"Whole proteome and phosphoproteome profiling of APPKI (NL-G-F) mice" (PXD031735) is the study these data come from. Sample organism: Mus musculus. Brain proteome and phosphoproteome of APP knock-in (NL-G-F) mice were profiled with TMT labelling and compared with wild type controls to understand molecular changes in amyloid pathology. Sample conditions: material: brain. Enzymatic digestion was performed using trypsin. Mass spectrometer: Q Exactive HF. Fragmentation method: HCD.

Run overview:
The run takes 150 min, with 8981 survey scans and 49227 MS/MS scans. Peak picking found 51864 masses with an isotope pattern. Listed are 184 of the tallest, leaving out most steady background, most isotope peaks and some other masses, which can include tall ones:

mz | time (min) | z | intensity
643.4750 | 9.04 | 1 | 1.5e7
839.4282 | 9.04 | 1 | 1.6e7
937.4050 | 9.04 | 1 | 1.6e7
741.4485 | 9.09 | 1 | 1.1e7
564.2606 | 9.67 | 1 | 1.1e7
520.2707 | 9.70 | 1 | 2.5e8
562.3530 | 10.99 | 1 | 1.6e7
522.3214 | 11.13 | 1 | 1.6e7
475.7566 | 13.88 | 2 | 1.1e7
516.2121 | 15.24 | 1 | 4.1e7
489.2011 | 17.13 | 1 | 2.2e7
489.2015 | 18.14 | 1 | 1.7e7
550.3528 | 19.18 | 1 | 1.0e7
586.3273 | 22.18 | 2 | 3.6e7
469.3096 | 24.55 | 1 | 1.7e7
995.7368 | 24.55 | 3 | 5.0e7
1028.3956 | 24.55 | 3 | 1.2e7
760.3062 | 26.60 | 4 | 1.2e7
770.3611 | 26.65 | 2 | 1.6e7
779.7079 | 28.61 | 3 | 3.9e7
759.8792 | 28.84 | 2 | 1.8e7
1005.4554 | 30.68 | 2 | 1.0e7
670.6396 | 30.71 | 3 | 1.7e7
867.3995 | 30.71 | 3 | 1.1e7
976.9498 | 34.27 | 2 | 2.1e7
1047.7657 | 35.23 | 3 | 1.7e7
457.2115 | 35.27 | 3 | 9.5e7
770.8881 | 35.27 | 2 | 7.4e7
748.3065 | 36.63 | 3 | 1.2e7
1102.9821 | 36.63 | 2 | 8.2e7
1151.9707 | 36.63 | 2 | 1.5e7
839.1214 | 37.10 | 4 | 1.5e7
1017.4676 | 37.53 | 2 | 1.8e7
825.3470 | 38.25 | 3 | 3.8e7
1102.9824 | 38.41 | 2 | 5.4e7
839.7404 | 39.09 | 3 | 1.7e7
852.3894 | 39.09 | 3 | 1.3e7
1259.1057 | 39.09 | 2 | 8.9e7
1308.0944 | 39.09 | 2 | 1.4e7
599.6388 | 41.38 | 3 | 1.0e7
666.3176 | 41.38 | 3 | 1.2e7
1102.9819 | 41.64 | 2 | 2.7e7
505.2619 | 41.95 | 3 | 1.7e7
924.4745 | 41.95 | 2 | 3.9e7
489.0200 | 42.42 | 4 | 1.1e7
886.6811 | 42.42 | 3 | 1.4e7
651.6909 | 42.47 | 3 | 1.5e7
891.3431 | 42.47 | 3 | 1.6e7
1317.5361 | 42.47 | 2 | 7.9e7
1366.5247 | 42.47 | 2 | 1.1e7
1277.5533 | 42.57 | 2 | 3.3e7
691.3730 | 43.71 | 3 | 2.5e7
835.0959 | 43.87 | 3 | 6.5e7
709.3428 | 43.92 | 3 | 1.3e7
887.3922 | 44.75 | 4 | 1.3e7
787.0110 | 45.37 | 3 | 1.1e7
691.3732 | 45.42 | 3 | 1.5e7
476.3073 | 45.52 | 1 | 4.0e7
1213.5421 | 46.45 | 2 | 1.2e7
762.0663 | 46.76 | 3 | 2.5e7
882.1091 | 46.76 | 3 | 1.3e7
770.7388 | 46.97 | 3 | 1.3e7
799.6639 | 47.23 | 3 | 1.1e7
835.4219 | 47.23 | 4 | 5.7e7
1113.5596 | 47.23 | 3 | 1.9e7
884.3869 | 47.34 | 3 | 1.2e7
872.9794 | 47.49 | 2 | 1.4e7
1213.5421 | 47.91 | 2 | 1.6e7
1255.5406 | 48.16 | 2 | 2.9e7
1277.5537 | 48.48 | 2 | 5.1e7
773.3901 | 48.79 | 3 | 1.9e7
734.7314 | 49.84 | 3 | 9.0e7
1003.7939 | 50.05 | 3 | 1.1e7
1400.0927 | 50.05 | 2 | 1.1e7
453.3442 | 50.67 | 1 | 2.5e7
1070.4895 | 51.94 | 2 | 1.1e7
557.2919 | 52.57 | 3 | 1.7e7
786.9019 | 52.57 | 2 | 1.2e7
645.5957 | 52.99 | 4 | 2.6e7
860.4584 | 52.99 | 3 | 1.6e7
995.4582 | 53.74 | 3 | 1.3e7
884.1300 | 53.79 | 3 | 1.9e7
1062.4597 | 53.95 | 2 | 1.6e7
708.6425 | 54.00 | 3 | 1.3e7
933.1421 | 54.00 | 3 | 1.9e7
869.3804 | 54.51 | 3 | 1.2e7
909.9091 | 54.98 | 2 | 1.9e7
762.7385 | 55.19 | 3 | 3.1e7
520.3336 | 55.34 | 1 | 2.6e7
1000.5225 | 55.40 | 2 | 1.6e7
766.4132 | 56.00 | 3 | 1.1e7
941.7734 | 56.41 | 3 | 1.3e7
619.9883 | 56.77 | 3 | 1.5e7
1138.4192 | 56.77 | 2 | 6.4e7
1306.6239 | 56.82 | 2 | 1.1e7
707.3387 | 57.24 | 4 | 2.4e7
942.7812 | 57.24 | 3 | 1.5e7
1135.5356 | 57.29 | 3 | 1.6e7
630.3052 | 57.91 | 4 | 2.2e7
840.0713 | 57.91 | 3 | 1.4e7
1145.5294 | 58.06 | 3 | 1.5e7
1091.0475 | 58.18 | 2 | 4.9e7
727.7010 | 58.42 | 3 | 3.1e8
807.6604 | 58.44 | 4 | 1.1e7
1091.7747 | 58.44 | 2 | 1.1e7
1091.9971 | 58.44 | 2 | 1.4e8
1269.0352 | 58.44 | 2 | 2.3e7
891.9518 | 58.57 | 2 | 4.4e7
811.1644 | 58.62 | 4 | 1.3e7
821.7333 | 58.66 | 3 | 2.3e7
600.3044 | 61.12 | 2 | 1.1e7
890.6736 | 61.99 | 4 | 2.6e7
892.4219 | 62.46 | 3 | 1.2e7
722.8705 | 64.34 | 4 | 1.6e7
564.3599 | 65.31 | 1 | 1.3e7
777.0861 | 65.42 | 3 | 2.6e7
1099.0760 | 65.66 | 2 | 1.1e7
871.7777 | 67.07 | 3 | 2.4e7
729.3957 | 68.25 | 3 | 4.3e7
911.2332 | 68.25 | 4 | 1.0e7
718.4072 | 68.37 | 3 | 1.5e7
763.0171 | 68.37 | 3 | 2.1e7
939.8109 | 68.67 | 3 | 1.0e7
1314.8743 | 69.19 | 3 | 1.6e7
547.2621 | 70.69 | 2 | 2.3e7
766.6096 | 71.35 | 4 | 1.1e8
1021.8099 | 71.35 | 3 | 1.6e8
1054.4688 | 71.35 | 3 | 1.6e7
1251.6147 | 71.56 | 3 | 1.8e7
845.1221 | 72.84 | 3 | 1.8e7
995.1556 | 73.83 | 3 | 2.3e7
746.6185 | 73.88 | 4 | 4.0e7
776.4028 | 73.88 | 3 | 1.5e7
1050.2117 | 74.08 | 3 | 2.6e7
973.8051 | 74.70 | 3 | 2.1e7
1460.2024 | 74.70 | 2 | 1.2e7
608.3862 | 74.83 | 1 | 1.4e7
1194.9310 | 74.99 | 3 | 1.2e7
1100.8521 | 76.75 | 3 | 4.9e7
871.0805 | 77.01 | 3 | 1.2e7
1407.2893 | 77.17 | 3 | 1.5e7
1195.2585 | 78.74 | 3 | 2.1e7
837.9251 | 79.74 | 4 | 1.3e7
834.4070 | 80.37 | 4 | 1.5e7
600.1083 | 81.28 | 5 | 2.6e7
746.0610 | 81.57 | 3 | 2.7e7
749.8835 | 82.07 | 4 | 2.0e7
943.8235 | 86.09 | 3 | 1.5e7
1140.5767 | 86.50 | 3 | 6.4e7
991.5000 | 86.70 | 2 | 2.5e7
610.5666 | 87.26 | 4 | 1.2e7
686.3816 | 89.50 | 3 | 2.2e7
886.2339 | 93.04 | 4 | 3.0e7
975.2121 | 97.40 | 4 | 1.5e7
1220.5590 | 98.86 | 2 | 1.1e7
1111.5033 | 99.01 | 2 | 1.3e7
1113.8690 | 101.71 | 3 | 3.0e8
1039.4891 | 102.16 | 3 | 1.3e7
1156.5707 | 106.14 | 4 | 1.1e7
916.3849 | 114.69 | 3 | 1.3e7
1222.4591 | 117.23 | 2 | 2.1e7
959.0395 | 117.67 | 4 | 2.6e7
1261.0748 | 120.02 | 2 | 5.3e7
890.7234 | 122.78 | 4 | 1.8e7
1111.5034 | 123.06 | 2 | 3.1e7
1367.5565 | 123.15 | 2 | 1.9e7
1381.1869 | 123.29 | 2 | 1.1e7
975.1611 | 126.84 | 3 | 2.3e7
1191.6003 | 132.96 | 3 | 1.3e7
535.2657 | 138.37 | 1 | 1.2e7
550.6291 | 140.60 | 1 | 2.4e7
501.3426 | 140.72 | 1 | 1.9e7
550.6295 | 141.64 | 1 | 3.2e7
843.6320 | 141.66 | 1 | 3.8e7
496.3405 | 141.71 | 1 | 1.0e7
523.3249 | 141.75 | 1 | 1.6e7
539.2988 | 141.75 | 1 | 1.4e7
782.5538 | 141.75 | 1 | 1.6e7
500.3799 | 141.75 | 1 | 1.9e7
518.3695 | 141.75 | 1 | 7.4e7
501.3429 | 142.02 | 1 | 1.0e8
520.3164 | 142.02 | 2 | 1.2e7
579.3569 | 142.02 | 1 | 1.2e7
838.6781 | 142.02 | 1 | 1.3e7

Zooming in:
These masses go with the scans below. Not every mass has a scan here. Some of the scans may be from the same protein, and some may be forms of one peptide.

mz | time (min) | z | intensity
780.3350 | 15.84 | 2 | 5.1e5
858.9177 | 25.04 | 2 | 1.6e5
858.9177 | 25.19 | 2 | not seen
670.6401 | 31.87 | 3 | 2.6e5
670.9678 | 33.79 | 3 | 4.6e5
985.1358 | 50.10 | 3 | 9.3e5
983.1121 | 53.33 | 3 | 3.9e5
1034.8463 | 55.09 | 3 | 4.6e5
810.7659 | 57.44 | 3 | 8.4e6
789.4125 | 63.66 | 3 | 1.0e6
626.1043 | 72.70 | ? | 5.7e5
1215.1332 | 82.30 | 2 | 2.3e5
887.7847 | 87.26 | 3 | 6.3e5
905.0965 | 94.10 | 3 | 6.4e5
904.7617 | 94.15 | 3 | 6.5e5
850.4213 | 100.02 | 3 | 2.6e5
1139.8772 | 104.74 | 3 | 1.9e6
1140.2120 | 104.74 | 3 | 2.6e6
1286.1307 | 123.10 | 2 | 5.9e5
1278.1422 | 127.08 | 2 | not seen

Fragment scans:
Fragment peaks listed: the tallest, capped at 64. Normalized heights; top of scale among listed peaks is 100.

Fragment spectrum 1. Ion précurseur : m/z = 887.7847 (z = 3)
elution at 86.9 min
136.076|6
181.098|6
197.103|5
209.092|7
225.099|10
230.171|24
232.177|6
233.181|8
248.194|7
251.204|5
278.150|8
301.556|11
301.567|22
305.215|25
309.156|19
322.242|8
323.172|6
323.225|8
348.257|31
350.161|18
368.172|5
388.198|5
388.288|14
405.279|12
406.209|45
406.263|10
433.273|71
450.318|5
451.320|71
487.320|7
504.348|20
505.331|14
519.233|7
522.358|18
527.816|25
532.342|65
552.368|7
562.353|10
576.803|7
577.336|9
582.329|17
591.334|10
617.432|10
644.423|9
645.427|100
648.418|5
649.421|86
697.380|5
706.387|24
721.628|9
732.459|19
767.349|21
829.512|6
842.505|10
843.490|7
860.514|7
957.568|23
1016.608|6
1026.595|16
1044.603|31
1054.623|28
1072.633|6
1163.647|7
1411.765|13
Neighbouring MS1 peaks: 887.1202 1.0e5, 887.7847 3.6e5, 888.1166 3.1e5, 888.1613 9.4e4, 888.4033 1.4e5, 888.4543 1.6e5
Ion assignments: 451.320 (y1); 552.368 (y2); 649.421 (y3); 576.803 (y7^2); 433.273 (b1); 532.342 (b2); 645.427 (b3); 829.512 (b5); 957.568 (b7); 1044.603 (b8); 591.334 (b9^2); 732.459 (y4-H3PO4); 860.514 (y5-H3PO4); 1054.623 (y7-H3PO4); 527.816 (y7-H3PO4^2); 1026.595 (b8-H2O); 1163.647 (b9-H2O); 582.329 (b9-H2O^2); 1411.765 (b11-H3PO4); 706.387 (b11-H3PO4^2); 405.279 (a1); 504.348 (a2); 617.432 (a3); 1016.608 (a8); 197.103 (internal-SH-CO); 225.099 (internal-SH); 323.172 (internal-PPQ); 305.215 (tag ion)
Putative peptide: (tmtpro)-QVLPSGASHFT(ph)PPQT(ph)PTK(tmtpro)
Confidence: very likely
Next best: nothing close

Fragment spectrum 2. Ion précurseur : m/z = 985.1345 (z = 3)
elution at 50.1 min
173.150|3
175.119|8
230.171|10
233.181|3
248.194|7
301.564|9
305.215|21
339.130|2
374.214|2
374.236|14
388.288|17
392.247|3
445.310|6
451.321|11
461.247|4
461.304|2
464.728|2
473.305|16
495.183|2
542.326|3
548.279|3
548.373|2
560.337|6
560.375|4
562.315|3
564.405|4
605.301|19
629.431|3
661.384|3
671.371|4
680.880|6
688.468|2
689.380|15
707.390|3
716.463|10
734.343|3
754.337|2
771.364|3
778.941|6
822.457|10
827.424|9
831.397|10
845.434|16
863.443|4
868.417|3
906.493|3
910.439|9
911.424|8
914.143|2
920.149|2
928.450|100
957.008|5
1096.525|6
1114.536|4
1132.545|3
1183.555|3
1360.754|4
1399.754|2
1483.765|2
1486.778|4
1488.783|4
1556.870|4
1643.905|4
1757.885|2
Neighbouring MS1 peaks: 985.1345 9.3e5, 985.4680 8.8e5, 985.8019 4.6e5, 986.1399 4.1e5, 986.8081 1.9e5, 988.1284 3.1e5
Ion assignments: 175.119 (y1); 374.214 (y4); 461.247 (y5); 548.279 (y6); 605.301 (y7); 734.343 (y8); 831.397 (y9); 928.450 (y10); 464.728 (y10^2); 1360.754 (y11); 680.880 (y11^2); 1556.870 (y13); 778.941 (y13^2); 1643.905 (y14); 822.457 (y14^2); 957.008 (y17^2); 392.247 (b1); 707.390 (b4); 910.439 (y10-H2O); 911.424 (y10-NH3); 473.305 (b2-H2O); 560.337 (b3-H2O); 689.380 (b4-H2O); 629.431 (internal-PVK(tmtpro)); 716.463 (internal-SPVK(tmtpro)); 305.215 (tag ion)
Putative peptide: (tmtpro)-SVSES(ph)S(ph)PGDSPVK(tmtpro)PPEGSSGAAR
Confidence: toss-up
Next best: (tmtpro)-SVS(ph)ESS(ph)PGDSPVK(tmtpro)PPEGSSGAAR [long shot]; (tmtpro)-S(ph)VSESS(ph)PGDSPVK(tmtpro)PPEGSSGAAR [long shot]; (tmtpro)-SVSESS(ph)PGDS(ph)PVK(tmtpro)PPEGSSGAAR [long shot]
The peaks do not settle the modification site.

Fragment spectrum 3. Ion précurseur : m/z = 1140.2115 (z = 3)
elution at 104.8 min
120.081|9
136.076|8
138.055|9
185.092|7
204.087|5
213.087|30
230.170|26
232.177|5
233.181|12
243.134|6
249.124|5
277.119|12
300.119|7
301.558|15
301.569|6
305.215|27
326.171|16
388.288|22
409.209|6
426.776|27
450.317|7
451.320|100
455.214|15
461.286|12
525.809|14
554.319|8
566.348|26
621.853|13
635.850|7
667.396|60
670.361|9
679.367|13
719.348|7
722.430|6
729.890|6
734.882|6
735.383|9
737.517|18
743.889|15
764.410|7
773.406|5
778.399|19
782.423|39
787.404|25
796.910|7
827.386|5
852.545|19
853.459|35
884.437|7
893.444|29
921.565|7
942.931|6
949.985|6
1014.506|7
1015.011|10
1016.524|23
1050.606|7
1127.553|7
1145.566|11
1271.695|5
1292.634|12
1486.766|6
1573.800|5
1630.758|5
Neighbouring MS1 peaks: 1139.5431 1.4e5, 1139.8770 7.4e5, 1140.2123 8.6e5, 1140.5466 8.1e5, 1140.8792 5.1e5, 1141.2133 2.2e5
Ion assignments: 451.320 (y1); 566.348 (y2); 667.396 (y3); 782.423 (y4); 853.459 (y5); 1016.524 (y6); 1145.566 (y7); 1292.634 (y8); 737.517 (b1); 852.545 (b2); 426.776 (b2^2); 764.410 (y4-H2O); 1127.553 (y7-H2O); 921.565 (b3-H3PO4); 461.286 (b3-H3PO4^2); 1050.606 (b4-H3PO4); 525.809 (b4-H3PO4^2); 554.319 (b5-H3PO4^2); 635.850 (b6-H3PO4^2); 679.367 (b7-H3PO4^2); 719.348 (b7-H2O^2); 1486.766 (b8-H3PO4); 743.889 (b8-H3PO4^2); 1573.800 (b9-H3PO4); 787.404 (b9-H3PO4^2); 827.386 (b9-H2O^2); 893.444 (b11-H3PO4^2); 949.985 (b12-H3PO4^2); 1014.506 (b13-H3PO4^2); 185.092 (internal-SP); 213.087 (internal-PD); 243.134 (internal-LE); 249.124 (internal-EF-CO); 277.119 (internal-EF); 300.119 (internal-SPD); 326.171 (internal-PDL); 455.214 (internal-PDLE); 120.081 (Imm-F); 136.076 (Imm-Y); 305.215 (tag ion); 1015.011 (b13-H3PO4^2 M+1)
Putative peptide: (tmtpro)-K(tmtpro)DS(ph)EGYSESPDLEFEYADTDK(tmtpro) selected as M+1
Confidence: near certain
Next best: nothing close

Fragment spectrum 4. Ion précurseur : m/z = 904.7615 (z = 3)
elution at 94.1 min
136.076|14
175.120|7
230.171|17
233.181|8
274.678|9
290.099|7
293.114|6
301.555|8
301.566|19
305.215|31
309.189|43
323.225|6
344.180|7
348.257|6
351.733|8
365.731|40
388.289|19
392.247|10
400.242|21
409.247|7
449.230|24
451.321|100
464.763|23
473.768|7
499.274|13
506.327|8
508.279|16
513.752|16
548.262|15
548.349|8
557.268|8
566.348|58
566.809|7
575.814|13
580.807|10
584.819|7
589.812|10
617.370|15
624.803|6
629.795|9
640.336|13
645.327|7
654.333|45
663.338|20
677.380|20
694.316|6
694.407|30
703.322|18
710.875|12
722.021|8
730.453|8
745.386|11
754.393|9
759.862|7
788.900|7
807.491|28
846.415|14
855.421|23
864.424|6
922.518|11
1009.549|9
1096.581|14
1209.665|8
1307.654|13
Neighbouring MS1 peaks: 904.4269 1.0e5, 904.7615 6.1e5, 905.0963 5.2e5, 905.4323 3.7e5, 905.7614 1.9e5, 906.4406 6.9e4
Ion assignments: 451.321 (y1); 566.348 (y2); 694.407 (y3); 807.491 (y4); 922.518 (y5); 1009.549 (y6); 1096.581 (y7); 1209.665 (y8); 392.247 (b1); 548.349 (b2); 274.678 (b2^2); 677.380 (y3-NH3); 617.370 (b3-H3PO4); 309.189 (b3-H3PO4^2); 730.453 (b4-H3PO4); 365.731 (b4-H3PO4^2); 449.230 (b5-H3PO4^2); 513.752 (b6-H3PO4^2); 557.268 (b7-H3PO4^2); 703.322 (b9-H3PO4^2); 759.862 (b10-H3PO4^2); 290.099 (internal-SSD); 293.114 (internal-YE); 136.076 (Imm-Y); 305.215 (tag ion)
Putative peptide: (tmtpro)-SRS(ph)LS(ph)ESYELSSDLQDK(tmtpro)
Confidence: likely
Next best: (tmtpro)-SRS(ph)LSES(ph)YELSSDLQDK(tmtpro) [long shot]
The peaks do not settle the modification site.

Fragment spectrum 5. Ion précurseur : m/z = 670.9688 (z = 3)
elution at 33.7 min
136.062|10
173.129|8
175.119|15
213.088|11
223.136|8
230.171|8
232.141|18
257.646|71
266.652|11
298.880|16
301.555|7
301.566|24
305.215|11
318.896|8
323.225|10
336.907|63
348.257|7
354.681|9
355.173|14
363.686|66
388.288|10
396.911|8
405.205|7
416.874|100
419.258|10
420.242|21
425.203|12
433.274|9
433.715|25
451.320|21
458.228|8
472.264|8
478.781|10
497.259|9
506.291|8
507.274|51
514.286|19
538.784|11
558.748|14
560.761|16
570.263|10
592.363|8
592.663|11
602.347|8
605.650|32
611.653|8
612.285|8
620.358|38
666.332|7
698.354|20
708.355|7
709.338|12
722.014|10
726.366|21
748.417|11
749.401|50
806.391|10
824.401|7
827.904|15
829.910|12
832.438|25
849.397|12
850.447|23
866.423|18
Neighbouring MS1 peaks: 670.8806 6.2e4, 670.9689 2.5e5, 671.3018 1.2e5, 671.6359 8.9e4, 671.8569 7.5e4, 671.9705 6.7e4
Ion assignments: 175.119 (y1); 232.141 (y2); 223.136 (y4^2); 266.652 (y5^2); 420.242 (b1); 507.274 (b2); 620.358 (b3); 749.401 (b4); 514.286 (y5-H2O); 257.646 (y5-H2O^2); 726.366 (y7-H2O); 363.686 (y7-H2O^2); 602.347 (b3-H2O); 832.438 (b5-H3PO4); 592.363 (a3); 570.263 (internal-PDSGRG); 305.215 (tag ion)
Putative peptide: (tmtpro)-N(deam)SLET(ph)VGT(ph)PDSGRGR
Confidence: toss-up
Next best: nothing close

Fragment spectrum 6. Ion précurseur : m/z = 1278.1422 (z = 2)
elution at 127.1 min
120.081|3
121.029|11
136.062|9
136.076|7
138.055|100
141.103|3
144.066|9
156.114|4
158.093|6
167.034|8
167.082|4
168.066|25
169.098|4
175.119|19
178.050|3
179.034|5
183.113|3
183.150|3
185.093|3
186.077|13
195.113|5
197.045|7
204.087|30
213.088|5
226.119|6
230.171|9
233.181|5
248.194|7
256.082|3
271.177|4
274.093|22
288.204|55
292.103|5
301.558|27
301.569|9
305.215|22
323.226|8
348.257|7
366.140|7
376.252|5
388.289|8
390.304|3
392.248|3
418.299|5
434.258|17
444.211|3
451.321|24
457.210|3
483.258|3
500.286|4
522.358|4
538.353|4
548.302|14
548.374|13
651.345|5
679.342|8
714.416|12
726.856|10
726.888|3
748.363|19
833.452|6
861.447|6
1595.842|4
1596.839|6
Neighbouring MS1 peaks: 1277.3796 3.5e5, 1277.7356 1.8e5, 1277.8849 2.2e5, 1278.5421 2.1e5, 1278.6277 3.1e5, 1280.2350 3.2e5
Ion assignments: 175.119 (y1); 288.204 (y2); 500.286 (y4); 714.416 (y6); 1595.842 (y14); 434.258 (b1); 548.302 (b2); 679.342 (b3); 158.093 (y1-NH3); 271.177 (y2-NH3); 483.258 (y4-NH3); 748.363 (b4-H3PO4); 861.447 (b5-H3PO4); 651.345 (a3); 444.211 (internal-NDLT); 305.215 (tag ion); 1596.839 (y14 M+1)
Putative peptide: (tmtpro)-ENMS(ph)LPSNLQLNDLTPDLR selected as M+1
Confidence: very likely
Next best: nothing close

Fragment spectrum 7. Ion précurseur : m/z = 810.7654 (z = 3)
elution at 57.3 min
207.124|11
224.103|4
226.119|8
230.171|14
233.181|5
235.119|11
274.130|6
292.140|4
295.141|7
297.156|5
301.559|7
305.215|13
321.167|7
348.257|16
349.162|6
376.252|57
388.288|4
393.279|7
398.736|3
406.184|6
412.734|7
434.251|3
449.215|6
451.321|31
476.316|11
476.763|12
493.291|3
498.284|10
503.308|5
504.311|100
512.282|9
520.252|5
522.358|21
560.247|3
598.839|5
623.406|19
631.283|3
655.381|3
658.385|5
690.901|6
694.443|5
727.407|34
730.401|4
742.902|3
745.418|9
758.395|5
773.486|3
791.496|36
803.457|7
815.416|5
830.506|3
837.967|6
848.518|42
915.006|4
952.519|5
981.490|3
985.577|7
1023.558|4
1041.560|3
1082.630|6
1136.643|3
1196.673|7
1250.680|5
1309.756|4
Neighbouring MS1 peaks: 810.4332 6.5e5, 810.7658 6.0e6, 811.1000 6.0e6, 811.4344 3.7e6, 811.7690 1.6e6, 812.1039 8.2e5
Ion assignments: 451.321 (y1); 522.358 (y2); 623.406 (y3); 694.443 (y4); 791.496 (y5); 848.518 (y6); 985.577 (y7); 493.291 (y7^2); 1082.630 (y8); 1196.673 (y10); 598.839 (y10^2); 1309.756 (y11); 655.381 (y11^2); 690.901 (y12^2); 803.457 (y14^2); 376.252 (b1); 504.311 (b2); 658.385 (b4); 773.486 (y5-H2O); 830.506 (y6-H2O); 837.967 (y15-H3PO4^2); 915.006 (y17-H3PO4^2); 727.407 (b5-H3PO4); 952.519 (b7-H3PO4); 1023.558 (b8-H3PO4); 1136.643 (b9-H3PO4); 1250.680 (b11-H3PO4); 742.902 (b13-H3PO4^2); 981.490 (b18-H2O^2); 348.257 (a1); 476.316 (a2); 207.124 (internal-PH-CO); 226.119 (internal-QP); 235.119 (internal-PH); 292.140 (internal-GPH); 297.156 (internal-PQA); 349.162 (internal-GGPH); 305.215 (tag ion)
Putative peptide: (tmtpro)-AQPGS(ph)PQALGGPHGPATAK(tmtpro)
Confidence: near certain
Next best: nothing close

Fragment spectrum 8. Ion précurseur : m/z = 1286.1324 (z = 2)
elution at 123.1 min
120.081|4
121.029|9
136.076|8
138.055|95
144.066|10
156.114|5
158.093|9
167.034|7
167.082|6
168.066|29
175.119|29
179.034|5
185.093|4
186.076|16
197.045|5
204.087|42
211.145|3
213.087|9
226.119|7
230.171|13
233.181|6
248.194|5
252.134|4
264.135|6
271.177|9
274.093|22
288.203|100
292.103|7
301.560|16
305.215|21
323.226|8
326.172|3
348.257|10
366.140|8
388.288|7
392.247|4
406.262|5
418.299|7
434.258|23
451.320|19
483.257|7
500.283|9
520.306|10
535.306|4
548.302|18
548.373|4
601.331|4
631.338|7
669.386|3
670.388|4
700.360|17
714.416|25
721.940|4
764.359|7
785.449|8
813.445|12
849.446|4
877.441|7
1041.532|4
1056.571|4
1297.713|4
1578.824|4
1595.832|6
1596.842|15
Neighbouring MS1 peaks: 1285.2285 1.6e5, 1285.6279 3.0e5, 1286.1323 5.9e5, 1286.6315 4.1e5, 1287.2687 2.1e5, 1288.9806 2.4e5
Ion assignments: 175.119 (y1); 288.203 (y2); 500.283 (y4); 601.331 (y5); 714.416 (y6); 1056.571 (y9); 1297.713 (y11); 1595.832 (y14); 434.258 (b1); 548.302 (b2); 158.093 (y1-NH3); 271.177 (y2-NH3); 483.257 (y4-NH3); 1578.824 (y14-NH3); 631.338 (b3-CH4SO); 764.359 (b4-H3PO4); 877.441 (b5-H3PO4); 406.262 (a1); 520.306 (a2); 326.172 (internal-PDL); 305.215 (tag ion); 1596.842 (y14 M+1)
Putative peptide: (tmtpro)-ENM(ox)S(ph)LPSNLQLNDLTPDLR selected as M+1
Confidence: near certain
Next best: nothing close

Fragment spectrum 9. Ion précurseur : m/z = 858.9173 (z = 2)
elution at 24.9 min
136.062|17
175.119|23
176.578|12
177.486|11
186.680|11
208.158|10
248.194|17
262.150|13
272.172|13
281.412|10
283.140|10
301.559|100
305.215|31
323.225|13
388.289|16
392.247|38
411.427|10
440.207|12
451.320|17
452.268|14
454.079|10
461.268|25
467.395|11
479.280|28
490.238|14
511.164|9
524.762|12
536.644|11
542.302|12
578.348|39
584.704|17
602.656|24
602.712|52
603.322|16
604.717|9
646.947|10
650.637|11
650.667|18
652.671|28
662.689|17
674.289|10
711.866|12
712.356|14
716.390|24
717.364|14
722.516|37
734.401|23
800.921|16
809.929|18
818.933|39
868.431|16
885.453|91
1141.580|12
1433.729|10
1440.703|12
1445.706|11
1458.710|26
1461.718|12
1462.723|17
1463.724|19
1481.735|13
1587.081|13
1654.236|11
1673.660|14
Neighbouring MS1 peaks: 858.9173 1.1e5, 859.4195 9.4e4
Ion assignments: 175.119 (y1); 262.150 (y2); 490.238 (y4); 603.322 (y5); 717.364 (y6); 885.453 (y8); 392.247 (b1); 479.280 (b2); 578.348 (b3); 868.431 (y8-NH3); 461.268 (b2-H2O); 734.401 (b5-H3PO4); 809.929 (p-H3PO4^2); 283.140 (internal-PAN); 305.215 (tag ion)
Putative peptide: (tmtpro)-SSVSS(ph)PANLNNSR
Confidence: very likely
Next best: (tmtpro)-SSVS(ph)SPANLNNSR [long shot]
The peaks do not settle the modification site.

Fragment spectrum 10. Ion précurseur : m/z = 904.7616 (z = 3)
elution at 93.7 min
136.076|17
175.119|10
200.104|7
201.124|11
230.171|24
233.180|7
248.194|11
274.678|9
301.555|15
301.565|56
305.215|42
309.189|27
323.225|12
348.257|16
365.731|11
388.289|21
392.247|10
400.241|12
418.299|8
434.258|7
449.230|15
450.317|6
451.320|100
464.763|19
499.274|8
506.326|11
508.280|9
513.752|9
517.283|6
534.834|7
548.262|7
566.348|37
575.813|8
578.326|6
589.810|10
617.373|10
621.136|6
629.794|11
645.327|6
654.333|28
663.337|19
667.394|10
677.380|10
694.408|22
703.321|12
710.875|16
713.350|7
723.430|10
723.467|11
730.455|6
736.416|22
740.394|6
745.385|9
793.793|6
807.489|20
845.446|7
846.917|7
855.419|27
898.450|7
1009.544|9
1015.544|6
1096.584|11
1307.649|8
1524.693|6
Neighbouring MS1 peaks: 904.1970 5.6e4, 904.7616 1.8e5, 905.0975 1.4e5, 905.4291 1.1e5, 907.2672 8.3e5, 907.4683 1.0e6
Ion assignments: 451.320 (y1); 566.348 (y2); 694.408 (y3); 807.489 (y4); 1009.544 (y6); 1096.584 (y7); 392.247 (b1); 274.678 (b2^2); 677.380 (y3-NH3); 617.373 (b3-H3PO4); 309.189 (b3-H3PO4^2); 730.455 (b4-H3PO4); 365.731 (b4-H3PO4^2); 449.230 (b5-H3PO4^2); 513.752 (b6-H3PO4^2); 703.321 (b9-H3PO4^2); 136.076 (Imm-Y); 305.215 (tag ion)
Putative peptide: (tmtpro)-SRS(ph)LS(ph)ESYELSSDLQDK(tmtpro)
Confidence: very likely
Next best: nothing close

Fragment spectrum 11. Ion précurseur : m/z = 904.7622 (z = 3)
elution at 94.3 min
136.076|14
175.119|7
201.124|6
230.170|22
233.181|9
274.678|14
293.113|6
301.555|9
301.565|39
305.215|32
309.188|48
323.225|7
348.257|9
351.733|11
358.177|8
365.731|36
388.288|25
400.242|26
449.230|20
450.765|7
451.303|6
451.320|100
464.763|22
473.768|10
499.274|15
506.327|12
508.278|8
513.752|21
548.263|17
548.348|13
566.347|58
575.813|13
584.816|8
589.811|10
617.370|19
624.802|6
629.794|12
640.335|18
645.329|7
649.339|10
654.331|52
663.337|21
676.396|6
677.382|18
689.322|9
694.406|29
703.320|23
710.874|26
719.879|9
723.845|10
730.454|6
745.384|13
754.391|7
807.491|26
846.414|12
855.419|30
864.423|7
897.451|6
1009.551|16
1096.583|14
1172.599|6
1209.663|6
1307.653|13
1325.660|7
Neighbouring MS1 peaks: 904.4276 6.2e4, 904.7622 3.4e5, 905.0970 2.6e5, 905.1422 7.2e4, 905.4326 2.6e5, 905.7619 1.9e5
Same precursor as scan 10. Recurring here: that scan's b2^2, y1, y2, y3, y4, y6 and y7.
Ion assignments: 451.320 (y1); 566.347 (y2); 694.406 (y3); 807.491 (y4); 1009.551 (y6); 1096.583 (y7); 1209.663 (y8); 548.348 (b2); 274.678 (b2^2); 358.177 (b3^2); 676.396 (y3-H2O); 677.382 (y3-NH3); 617.370 (b3-H3PO4); 309.188 (b3-H3PO4^2); 730.454 (b4-H3PO4); 365.731 (b4-H3PO4^2); 897.451 (b5-H3PO4); 449.230 (b5-H3PO4^2); 513.752 (b6-H3PO4^2); 703.320 (b9-H3PO4^2); 201.124 (internal-LS); 293.113 (internal-YE); 136.076 (Imm-Y); 305.215 (tag ion)
Putative peptide: (tmtpro)-SRS(ph)LS(ph)ESYELSSDLQDK(tmtpro)
Confidence: very likely
Next best: nothing close

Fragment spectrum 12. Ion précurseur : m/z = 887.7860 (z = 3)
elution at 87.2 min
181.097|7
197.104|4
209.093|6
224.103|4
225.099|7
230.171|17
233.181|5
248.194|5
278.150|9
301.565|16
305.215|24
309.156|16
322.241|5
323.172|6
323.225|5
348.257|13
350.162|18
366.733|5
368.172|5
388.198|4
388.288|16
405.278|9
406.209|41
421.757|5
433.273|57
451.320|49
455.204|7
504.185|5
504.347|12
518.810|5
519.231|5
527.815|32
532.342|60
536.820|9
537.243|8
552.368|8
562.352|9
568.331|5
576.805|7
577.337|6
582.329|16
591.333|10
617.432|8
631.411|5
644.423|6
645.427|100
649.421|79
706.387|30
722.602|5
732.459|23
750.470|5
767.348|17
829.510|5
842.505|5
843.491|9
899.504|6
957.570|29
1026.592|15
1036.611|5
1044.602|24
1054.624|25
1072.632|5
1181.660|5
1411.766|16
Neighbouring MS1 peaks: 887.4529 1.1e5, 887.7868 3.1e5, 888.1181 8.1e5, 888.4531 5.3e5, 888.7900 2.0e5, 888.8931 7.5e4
Same precursor as scan 1 and at about the same time. Recurring here: that scan's b5, b7, b8, b9^2, y1, y2, y3 and y7^2.
Ion assignments: 451.320 (y1); 552.368 (y2); 649.421 (y3); 576.805 (y7^2); 433.273 (b1); 532.342 (b2); 645.427 (b3); 829.510 (b5); 957.570 (b7); 1044.602 (b8); 1181.660 (b9); 591.333 (b9^2); 631.411 (y3-H2O); 732.459 (y4-H3PO4); 366.733 (y4-H3PO4^2); 1054.624 (y7-H3PO4); 527.815 (y7-H3PO4^2); 1026.592 (b8-H2O); 582.329 (b9-H2O^2); 1411.766 (b11-H3PO4); 706.387 (b11-H3PO4^2); 405.278 (a1); 504.347 (a2); 617.432 (a3); 197.104 (internal-SH-CO); 225.099 (internal-SH); 323.172 (internal-PPQ); 504.185 (internal-T(ph)PPQ); 537.243 (internal-PSGASH); 305.215 (tag ion)
Putative peptide: (tmtpro)-QVLPSGASHFT(ph)PPQT(ph)PTK(tmtpro)
Confidence: near certain
Next best: nothing close

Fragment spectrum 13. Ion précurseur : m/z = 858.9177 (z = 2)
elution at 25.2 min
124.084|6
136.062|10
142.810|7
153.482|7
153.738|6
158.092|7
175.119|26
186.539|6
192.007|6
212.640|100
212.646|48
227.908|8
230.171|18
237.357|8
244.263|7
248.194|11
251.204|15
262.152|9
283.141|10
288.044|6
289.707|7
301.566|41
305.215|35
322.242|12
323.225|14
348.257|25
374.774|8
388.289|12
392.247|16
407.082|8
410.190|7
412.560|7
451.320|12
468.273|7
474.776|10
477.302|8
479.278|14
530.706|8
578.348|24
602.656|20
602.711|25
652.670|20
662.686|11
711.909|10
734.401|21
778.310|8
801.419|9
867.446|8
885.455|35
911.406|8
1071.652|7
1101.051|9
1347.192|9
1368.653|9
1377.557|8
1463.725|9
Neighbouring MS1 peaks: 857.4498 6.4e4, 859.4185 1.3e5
The same precursor as scan 9 and at about the same time. Recurring here: scan 9's b1, b2, b3, y1, y2 and y8.
Ion assignments: 175.119 (y1); 262.152 (y2); 885.455 (y8); 392.247 (b1); 479.278 (b2); 578.348 (b3); 158.092 (y1-NH3); 867.446 (y8-H2O); 734.401 (b5-H3PO4); 283.141 (internal-PAN); 305.215 (tag ion)
Putative peptide: (tmtpro)-SSVSS(ph)PANLNNSR
Confidence: very likely
Next best: (tmtpro)-SSVS(ph)SPANLNNSR [long shot]
The peaks do not settle the modification site.

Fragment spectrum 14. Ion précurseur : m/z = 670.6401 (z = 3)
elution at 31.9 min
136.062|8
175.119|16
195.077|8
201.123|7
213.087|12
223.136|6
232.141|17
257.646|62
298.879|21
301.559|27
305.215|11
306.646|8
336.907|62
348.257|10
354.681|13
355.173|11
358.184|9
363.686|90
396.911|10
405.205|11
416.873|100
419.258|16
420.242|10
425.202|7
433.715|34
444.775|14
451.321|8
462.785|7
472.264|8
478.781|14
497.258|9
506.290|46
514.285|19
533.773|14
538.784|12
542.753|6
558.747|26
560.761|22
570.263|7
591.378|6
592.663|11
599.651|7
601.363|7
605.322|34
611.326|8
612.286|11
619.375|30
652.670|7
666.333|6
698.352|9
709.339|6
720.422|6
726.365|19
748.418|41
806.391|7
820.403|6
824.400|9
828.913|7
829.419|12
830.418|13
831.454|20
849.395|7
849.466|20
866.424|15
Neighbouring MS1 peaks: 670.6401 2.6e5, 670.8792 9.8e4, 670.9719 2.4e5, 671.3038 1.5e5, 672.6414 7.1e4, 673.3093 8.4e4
Ion assignments: 175.119 (y1); 232.141 (y2); 223.136 (y4^2); 419.258 (b1); 506.290 (b2); 619.375 (b3); 748.418 (b4); 849.466 (b5); 514.285 (y5-H3PO4); 257.646 (y5-H3PO4^2); 726.365 (y7-H3PO4); 363.686 (y7-H3PO4^2); 601.363 (b3-H2O); 831.454 (b5-H2O); 591.378 (a3); 720.422 (a4); 305.215 (tag ion)
Putative peptide: (tmtpro)-NSLETVGT(ph)PDS(ph)GRGR
Confidence: near certain
Next best: nothing close

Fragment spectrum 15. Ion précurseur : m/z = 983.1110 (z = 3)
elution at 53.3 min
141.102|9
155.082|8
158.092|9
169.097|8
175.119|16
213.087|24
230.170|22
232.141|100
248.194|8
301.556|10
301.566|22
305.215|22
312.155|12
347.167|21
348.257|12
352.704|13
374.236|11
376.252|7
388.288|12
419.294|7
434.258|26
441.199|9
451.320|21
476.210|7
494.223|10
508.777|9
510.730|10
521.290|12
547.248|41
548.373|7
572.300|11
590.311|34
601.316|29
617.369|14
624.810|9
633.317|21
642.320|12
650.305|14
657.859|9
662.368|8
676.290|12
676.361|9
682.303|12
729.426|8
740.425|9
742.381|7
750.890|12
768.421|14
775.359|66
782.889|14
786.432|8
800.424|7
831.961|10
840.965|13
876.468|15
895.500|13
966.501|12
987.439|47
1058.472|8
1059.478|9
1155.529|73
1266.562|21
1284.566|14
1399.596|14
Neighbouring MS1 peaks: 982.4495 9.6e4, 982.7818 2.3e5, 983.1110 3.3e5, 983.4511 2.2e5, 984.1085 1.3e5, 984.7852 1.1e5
Ion assignments: 175.119 (y1); 232.141 (y2); 347.167 (y3); 476.210 (y4); 547.248 (y5); 676.290 (y6); 775.359 (y7); 987.439 (y9); 494.223 (y9^2); 1058.472 (y10); 1155.529 (y11); 1284.566 (y12); 1399.596 (y13); 510.730 (b6^2); 682.303 (b10^2); 158.092 (y1-NH3); 1266.562 (y12-H2O); 617.369 (b3-H2O); 352.704 (b4-H3PO4^2); 633.317 (b10-H3PO4^2); 782.889 (b13-H3PO4^2); 141.102 (internal-PA-CO); 169.097 (internal-PA); 213.087 (internal-PD); 312.155 (internal-PDV); 441.199 (internal-PDVE); 305.215 (tag ion); 1059.478 (y10 M+1)
Putative peptide: (tmtpro)-RSSS(ph)AM(ox)ASANLADEPAPDVEAEDGR selected as M+1
Confidence: toss-up
Next best: (tmtpro)-RSS(ph)SAM(ox)ASANLADEPAPDVEAEDGR selected as M+1 [long shot]; (tmtpro)-RS(ph)SSAM(ox)ASANLADEPAPDVEAEDGR selected as M+1 [long shot]
The peaks do not settle the modification site.

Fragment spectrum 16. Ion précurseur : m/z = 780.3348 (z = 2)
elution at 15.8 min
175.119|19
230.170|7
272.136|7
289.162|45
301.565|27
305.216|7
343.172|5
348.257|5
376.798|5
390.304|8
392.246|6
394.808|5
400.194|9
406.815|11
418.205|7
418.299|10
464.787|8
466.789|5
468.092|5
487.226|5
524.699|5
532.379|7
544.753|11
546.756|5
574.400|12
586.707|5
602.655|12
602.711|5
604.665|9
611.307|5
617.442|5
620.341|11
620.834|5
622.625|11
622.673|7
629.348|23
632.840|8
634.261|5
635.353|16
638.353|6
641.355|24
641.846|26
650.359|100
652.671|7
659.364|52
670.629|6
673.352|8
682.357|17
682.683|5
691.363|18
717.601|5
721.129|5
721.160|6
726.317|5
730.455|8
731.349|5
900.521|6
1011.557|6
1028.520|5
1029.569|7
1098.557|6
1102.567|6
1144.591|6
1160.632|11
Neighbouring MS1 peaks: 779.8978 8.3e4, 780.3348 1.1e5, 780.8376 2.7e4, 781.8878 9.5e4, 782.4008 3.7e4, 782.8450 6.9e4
Ion assignments: 175.119 (y1); 289.162 (y2); 418.205 (y3); 418.299 (b1); 574.400 (b2); 272.136 (y2-NH3); 400.194 (y3-H2O); 487.226 (y4-H3PO4); 634.261 (y5-H3PO4); 730.455 (b4-H3PO4); 390.304 (a1); 731.349 (p-H3PO4^2); 305.216 (tag ion)
Putative peptide: (tmtpro)-LRSS(ph)M(ox)S(ph)ENR
Confidence: likely
Next best: (tmtpro)-LRS(ph)SM(ox)S(ph)ENR [long shot]
The peaks do not settle the modification site.

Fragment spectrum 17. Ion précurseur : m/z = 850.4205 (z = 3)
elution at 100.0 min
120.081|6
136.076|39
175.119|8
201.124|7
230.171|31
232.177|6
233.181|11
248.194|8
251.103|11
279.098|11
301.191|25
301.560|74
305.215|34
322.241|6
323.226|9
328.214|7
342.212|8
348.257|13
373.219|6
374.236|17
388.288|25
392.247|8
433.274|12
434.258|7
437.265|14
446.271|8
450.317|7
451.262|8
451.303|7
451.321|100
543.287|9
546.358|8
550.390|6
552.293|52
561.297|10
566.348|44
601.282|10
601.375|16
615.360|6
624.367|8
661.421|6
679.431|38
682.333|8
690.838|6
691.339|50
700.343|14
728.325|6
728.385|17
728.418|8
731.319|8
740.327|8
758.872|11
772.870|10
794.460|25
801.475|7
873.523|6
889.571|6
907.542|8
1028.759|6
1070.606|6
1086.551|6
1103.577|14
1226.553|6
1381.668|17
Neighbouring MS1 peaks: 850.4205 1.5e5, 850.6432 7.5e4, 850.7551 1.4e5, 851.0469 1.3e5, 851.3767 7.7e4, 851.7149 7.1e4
Ion assignments: 451.321 (y1); 566.348 (y2); 679.431 (y3); 794.460 (y4); 907.542 (y5); 1070.606 (y6); 601.282 (b9^2); 740.327 (b11^2); 661.421 (y3-H2O); 601.375 (b3-H3PO4); 301.191 (b3-H3PO4^2); 373.219 (b5-H3PO4^2); 451.262 (b7-H3PO4^2); 1103.577 (b9-H3PO4); 552.293 (b9-H3PO4^2); 1381.668 (b11-H3PO4); 691.339 (b11-H3PO4^2); 731.319 (b11-H2O^2); 772.870 (b12-H3PO4^2); 251.103 (internal-DY-CO); 279.098 (internal-DY); 136.076 (Imm-Y); 305.215 (tag ion)
Putative peptide: (tmtpro)-RAS(ph)GSGVSDYDYLDLDK(tmtpro)
Confidence: very likely
Next best: (tmtpro)-RASGS(ph)GVSDYDYLDLDK(tmtpro) [long shot]
The peaks do not settle the modification site.

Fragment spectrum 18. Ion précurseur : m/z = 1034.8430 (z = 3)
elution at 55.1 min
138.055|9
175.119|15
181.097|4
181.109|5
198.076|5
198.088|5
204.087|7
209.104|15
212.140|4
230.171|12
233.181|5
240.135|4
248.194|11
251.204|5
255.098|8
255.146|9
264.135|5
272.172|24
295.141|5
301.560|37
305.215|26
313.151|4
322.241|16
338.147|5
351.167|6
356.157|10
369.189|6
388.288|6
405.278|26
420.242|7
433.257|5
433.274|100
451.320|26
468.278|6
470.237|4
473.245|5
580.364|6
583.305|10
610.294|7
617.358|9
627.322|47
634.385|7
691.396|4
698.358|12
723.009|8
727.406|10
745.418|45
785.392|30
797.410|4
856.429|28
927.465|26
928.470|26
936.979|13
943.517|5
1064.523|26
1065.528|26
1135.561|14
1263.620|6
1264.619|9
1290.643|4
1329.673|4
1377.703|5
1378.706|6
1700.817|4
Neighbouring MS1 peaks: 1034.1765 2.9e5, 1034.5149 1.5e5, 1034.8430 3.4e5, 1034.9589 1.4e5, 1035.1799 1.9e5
Ion assignments: 175.119 (y1); 272.172 (y2); 473.245 (y4); 627.322 (y6); 698.358 (y7); 785.392 (y8); 856.429 (y9); 927.465 (y10); 1064.523 (y11); 1135.561 (y12); 1263.620 (y13); 433.274 (b1); 617.358 (b3); 745.418 (b4); 943.517 (b6); 255.146 (y2-NH3); 369.189 (y3-NH3); 610.294 (y6-NH3); 936.979 (y19-NH3^2); 727.406 (b4-H2O); 405.278 (a1); 181.109 (internal-AH-CO); 209.104 (internal-AH); 295.141 (internal-PSQ-H2O); 313.151 (internal-PSQ); 356.157 (internal-PGSN); 305.215 (tag ion); 928.470 (y10 M+1); 1065.528 (y11 M+1); 1264.619 (y13 M+1)
Putative peptide: (tmtpro)-QPSQPTT(ph)SQSLGQLQAHAASAPGSNPR selected as M+2
Confidence: long shot
Next best: (tmtpro)-QPSQPTTS(ph)QSLGQLQAHAASAPGSNPR selected as M+2 [long shot]; (tmtpro)-QPSQPTT(ph)SQ(deam)SLGQLQAHAASAPGSNPR selected as M+1 [long shot]; (tmtpro)-QPSQPTTSQS(ph)LGQLQAHAASAPGSNPR selected as M+2 [long shot]

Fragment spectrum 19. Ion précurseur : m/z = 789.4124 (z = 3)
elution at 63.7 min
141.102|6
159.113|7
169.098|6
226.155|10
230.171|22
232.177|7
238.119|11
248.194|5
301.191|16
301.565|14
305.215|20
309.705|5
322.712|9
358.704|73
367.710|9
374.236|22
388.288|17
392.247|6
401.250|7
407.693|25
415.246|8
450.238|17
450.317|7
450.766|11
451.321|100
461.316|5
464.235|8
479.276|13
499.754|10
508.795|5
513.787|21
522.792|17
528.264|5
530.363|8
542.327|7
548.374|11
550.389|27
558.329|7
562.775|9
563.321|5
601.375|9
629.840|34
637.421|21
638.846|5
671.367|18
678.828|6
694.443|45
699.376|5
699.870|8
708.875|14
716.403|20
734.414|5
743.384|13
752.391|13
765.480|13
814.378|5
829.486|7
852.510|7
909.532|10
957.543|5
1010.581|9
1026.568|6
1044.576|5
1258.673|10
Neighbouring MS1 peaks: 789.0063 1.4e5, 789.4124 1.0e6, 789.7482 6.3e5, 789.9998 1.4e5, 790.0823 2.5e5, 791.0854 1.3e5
Ion assignments: 451.321 (y1); 550.389 (y2); 637.421 (y3); 694.443 (y4); 765.480 (y5); 852.510 (y6); 909.532 (y7); 1010.581 (y8); 461.316 (b1); 814.378 (b4); 407.693 (b4^2); 464.235 (b5^2); 499.754 (b6^2); 528.264 (b7^2); 678.828 (b10^2); 374.236 (y5-H2O^2); 601.375 (b3-H3PO4); 301.191 (b3-H3PO4^2); 716.403 (b4-H3PO4); 358.704 (b4-H3PO4^2); 829.486 (b5-H3PO4); 415.246 (b5-H3PO4^2); 450.766 (b6-H3PO4^2); 957.543 (b7-H3PO4); 479.276 (b7-H3PO4^2); 1044.576 (b8-H3PO4); 522.792 (b8-H3PO4^2); 562.775 (b8-H2O^2); 1258.673 (b10-H3PO4); 629.840 (b10-H3PO4^2); 708.875 (b12-H3PO4^2); 752.391 (b13-H3PO4^2); 305.215 (tag ion)
Putative peptide: (tmtpro)-RAS(ph)DLAGSVDTGSAGSVK(tmtpro)
Confidence: near certain
Next best: nothing close

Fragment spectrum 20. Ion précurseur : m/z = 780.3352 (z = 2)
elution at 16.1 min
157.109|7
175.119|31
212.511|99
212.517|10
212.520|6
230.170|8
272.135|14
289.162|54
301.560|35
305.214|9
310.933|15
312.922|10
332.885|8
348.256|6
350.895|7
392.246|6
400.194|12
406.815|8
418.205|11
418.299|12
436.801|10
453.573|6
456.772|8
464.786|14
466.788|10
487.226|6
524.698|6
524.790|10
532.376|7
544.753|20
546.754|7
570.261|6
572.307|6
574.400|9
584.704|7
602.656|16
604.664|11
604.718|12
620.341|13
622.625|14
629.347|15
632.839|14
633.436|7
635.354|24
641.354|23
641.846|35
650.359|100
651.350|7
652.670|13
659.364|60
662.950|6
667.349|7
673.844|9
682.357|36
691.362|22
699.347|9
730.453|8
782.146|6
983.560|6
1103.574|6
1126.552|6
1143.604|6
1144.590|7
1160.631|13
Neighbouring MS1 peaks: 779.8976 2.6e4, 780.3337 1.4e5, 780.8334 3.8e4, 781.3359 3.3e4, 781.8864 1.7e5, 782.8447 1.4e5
Ion assignments: 175.119 (y1); 289.162 (y2); 418.205 (y3); 418.299 (b1); 574.400 (b2); 157.109 (y1-H2O); 272.135 (y2-NH3); 400.194 (y3-H2O); 487.226 (y4-H3PO4); 730.453 (b4-H3PO4); 305.214 (tag ion)
Putative peptide: (tmtpro)-LRS(ph)SM(ox)S(ph)ENR
Confidence: toss-up
Next best: (tmtpro)-LRSS(ph)M(ox)S(ph)ENR [toss-up]
The peaks do not settle the modification site.

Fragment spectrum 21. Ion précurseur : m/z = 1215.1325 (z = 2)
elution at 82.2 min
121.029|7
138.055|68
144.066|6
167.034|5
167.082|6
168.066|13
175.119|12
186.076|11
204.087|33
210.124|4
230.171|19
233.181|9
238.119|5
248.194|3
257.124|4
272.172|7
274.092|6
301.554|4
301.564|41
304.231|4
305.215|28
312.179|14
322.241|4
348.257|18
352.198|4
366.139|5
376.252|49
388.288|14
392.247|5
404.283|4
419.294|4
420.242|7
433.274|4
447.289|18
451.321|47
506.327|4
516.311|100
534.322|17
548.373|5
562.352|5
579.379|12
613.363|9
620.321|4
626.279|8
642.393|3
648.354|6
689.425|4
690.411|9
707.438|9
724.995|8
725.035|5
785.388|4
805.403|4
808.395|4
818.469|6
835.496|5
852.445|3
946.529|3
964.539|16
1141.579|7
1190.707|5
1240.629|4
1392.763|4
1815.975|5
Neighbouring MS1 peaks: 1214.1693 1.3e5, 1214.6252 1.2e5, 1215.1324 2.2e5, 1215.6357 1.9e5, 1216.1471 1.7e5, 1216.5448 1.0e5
Ion assignments: 451.321 (y1); 579.379 (y2); 707.438 (y3); 835.496 (y4); 964.539 (y5); 1190.707 (y7); 1392.763 (y9); 1815.975 (y14); 376.252 (b1); 447.289 (b2); 808.395 (b5); 562.352 (y2-NH3); 689.425 (y3-H2O); 690.411 (y3-NH3); 818.469 (y4-NH3); 946.529 (y5-H2O); 516.311 (b3-H3PO4); 613.363 (b4-H3PO4); 1141.579 (b10-H3PO4); 348.257 (a1); 419.294 (a2); 257.124 (internal-QQ); 305.215 (tag ion)
Putative peptide: (tmtpro)-AAS(ph)PPASASDLIEQQQK(tmtpro)
Confidence: very likely
Next best: (tmtpro)-AASPPAS(ph)ASDLIEQQQK(tmtpro) [long shot]
The peaks do not settle the modification site.

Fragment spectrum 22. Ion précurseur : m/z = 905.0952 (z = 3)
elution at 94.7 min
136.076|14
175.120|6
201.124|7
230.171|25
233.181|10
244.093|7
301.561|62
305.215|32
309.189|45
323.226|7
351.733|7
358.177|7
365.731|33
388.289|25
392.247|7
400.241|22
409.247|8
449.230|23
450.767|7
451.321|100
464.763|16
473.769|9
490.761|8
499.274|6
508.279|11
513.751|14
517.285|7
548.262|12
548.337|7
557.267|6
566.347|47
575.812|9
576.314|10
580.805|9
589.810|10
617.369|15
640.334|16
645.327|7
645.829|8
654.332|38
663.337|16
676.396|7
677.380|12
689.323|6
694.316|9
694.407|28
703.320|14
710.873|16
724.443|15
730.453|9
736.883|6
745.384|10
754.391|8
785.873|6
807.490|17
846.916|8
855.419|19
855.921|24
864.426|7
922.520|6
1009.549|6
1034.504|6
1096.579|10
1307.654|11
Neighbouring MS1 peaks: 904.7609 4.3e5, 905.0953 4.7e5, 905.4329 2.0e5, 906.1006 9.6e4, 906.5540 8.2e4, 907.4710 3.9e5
Ion assignments: 451.321 (y1); 566.347 (y2); 694.407 (y3); 807.490 (y4); 922.520 (y5); 1009.549 (y6); 1096.579 (y7); 392.247 (b1); 358.177 (b3^2); 548.337 (y2-H2O); 676.396 (y3-H2O); 677.380 (y3-NH3); 617.369 (b3-H3PO4); 309.189 (b3-H3PO4^2); 730.453 (b4-H3PO4); 365.731 (b4-H3PO4^2); 449.230 (b5-H3PO4^2); 513.751 (b6-H3PO4^2); 557.267 (b7-H3PO4^2); 703.320 (b9-H3PO4^2); 201.124 (internal-LS); 244.093 (internal-QD); 136.076 (Imm-Y); 305.215 (tag ion)
Putative peptide: (tmtpro)-SRS(ph)LS(ph)ESYELSSDLQDK(tmtpro) selected as M+1
Confidence: toss-up
Next best: (tmtpro)-SRS(ph)LSESY(ph)ELSSDLQDK(tmtpro) selected as M+1 [long shot]; (tmtpro)-SRS(ph)LSES(ph)YELSSDLQDK(tmtpro) selected as M+1 [long shot]
The peaks do not settle the modification site.

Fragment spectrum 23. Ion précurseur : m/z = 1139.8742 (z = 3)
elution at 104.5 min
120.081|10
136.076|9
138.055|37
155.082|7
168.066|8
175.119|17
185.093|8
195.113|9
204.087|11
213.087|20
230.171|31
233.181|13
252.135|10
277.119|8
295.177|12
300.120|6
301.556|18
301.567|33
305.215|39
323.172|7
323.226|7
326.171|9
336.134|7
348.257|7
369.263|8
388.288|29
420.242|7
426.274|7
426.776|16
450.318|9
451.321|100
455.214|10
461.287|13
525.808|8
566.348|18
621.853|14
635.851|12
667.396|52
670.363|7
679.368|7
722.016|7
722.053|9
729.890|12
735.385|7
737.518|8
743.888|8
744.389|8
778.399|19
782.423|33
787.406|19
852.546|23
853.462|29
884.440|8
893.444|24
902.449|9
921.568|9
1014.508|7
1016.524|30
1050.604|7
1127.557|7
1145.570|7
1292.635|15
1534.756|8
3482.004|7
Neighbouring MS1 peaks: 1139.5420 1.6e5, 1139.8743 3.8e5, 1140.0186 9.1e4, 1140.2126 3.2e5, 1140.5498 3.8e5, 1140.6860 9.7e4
Ion assignments: 451.321 (y1); 566.348 (y2); 667.396 (y3); 782.423 (y4); 853.462 (y5); 1016.524 (y6); 1145.570 (y7); 1292.635 (y8); 1534.756 (y10); 737.518 (b1); 369.263 (b1^2); 852.546 (b2); 426.776 (b2^2); 1127.557 (y7-H2O); 921.568 (b3-H3PO4); 461.287 (b3-H3PO4^2); 1050.604 (b4-H3PO4); 525.808 (b4-H3PO4^2); 635.851 (b6-H3PO4^2); 679.368 (b7-H3PO4^2); 743.888 (b8-H3PO4^2); 787.406 (b9-H3PO4^2); 893.444 (b11-H3PO4^2); 1014.508 (b13-H3PO4^2); 185.093 (internal-SP); 213.087 (internal-PD); 277.119 (internal-EF); 300.120 (internal-SPD); 326.171 (internal-PDL); 455.214 (internal-PDLE); 120.081 (Imm-F); 136.076 (Imm-Y); 305.215 (tag ion); 744.389 (b8-H3PO4^2 M+1)
Putative peptide: (tmtpro)-K(tmtpro)DS(ph)EGYSESPDLEFEYADTDK(tmtpro)
Confidence: near certain
Next best: nothing close

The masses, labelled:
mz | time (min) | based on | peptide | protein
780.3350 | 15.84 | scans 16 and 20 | (tmtpro)-LRSS(ph)M(ox)S(ph)ENR (site uncertain) | Iqsec1
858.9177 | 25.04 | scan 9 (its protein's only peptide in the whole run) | (tmtpro)-SSVSS(ph)PANLNNSR (site uncertain) | Nr3c2 (rests on one peptide)
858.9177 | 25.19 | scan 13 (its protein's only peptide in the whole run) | (tmtpro)-SSVSS(ph)PANLNNSR (site uncertain) | Nr3c2 (rests on one peptide)
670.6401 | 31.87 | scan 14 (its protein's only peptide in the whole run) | (tmtpro)-NSLETVGT(ph)PDS(ph)GRGR | Syt7 (or a close relative) (rests on one peptide)
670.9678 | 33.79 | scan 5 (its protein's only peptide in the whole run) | (tmtpro)-N(deam)SLET(ph)VGT(ph)PDSGRGR (only a guess) | Syt7 (or a close relative), if the peptide is right (rests on one peptide)
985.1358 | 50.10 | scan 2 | (tmtpro)-SVSES(ph)S(ph)PGDSPVK(tmtpro)PPEGSSGAAR (site uncertain) | Caskin1
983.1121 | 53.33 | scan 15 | (tmtpro)-RSSS(ph)AM(ox)ASANLADEPAPDVEAEDGR selected as M+1 (site uncertain) | Caskin1
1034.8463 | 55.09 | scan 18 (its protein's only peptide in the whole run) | (tmtpro)-QPSQPTT(ph)SQSLGQLQAHAASAPGSNPR selected as M+2 (modification uncertain) | Syt7 (or a close relative) (rests on one peptide)
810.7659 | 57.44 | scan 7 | (tmtpro)-AQPGS(ph)PQALGGPHGPATAK(tmtpro) | Caskin1
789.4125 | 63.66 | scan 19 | (tmtpro)-RAS(ph)DLAGSVDTGSAGSVK(tmtpro) | Caskin1
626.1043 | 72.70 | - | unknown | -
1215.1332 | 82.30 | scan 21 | (tmtpro)-AAS(ph)PPASASDLIEQQQK(tmtpro) (site uncertain) | Strip1
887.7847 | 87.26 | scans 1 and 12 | (tmtpro)-QVLPSGASHFT(ph)PPQT(ph)PTK(tmtpro) | Caskin1
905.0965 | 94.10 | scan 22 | (tmtpro)-SRS(ph)LS(ph)ESYELSSDLQDK(tmtpro) selected as M+1 (site uncertain) | Iqsec1
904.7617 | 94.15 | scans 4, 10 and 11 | (tmtpro)-SRS(ph)LS(ph)ESYELSSDLQDK(tmtpro) | Iqsec1
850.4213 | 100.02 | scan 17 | (tmtpro)-RAS(ph)GSGVSDYDYLDLDK(tmtpro) (site uncertain) | Trim9
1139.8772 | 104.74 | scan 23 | (tmtpro)-K(tmtpro)DS(ph)EGYSESPDLEFEYADTDK(tmtpro) | Strip1
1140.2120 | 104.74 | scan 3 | (tmtpro)-K(tmtpro)DS(ph)EGYSESPDLEFEYADTDK(tmtpro) selected as M+1 | Strip1
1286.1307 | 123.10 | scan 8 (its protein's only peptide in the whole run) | (tmtpro)-ENM(ox)S(ph)LPSNLQLNDLTPDLR selected as M+1 | Tmem25 (rests on one peptide)
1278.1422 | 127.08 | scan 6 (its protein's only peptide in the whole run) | (tmtpro)-ENMS(ph)LPSNLQLNDLTPDLR selected as M+1 | Tmem25 (rests on one peptide)

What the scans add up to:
- Scans 1, 2, 7, 12, 15 and 19: 5 peptides of Caskin-1 (Caskin1, Q6P9K8). These scans cover residues 423-445, 769-805, 954-978 and 987-1004 of its 1431 residues.
- Scans 3, 21 and 23: 2 peptides of Striatin-interacting protein 1 (Strip1, Q8C079). These scans cover residues 57-77 and 333-349 of its 837 residues.
- Scans 4, 10, 11, 16, 20 and 22: 2 peptides of IQ motif and Sec7 domain 1 (Iqsec1, E9PUA3). These scans cover residues 88-104 and 142-150 of its 1099 residues.
- Scans 14 and 18: 2 peptides of Isoform 4 of Synaptotagmin-7 (Syt7, Q9R0N7-4). These scans cover residues 51-65 and 120-146 of its 567 residues. Each could also come from a close relative. Scan 5 may belong here too.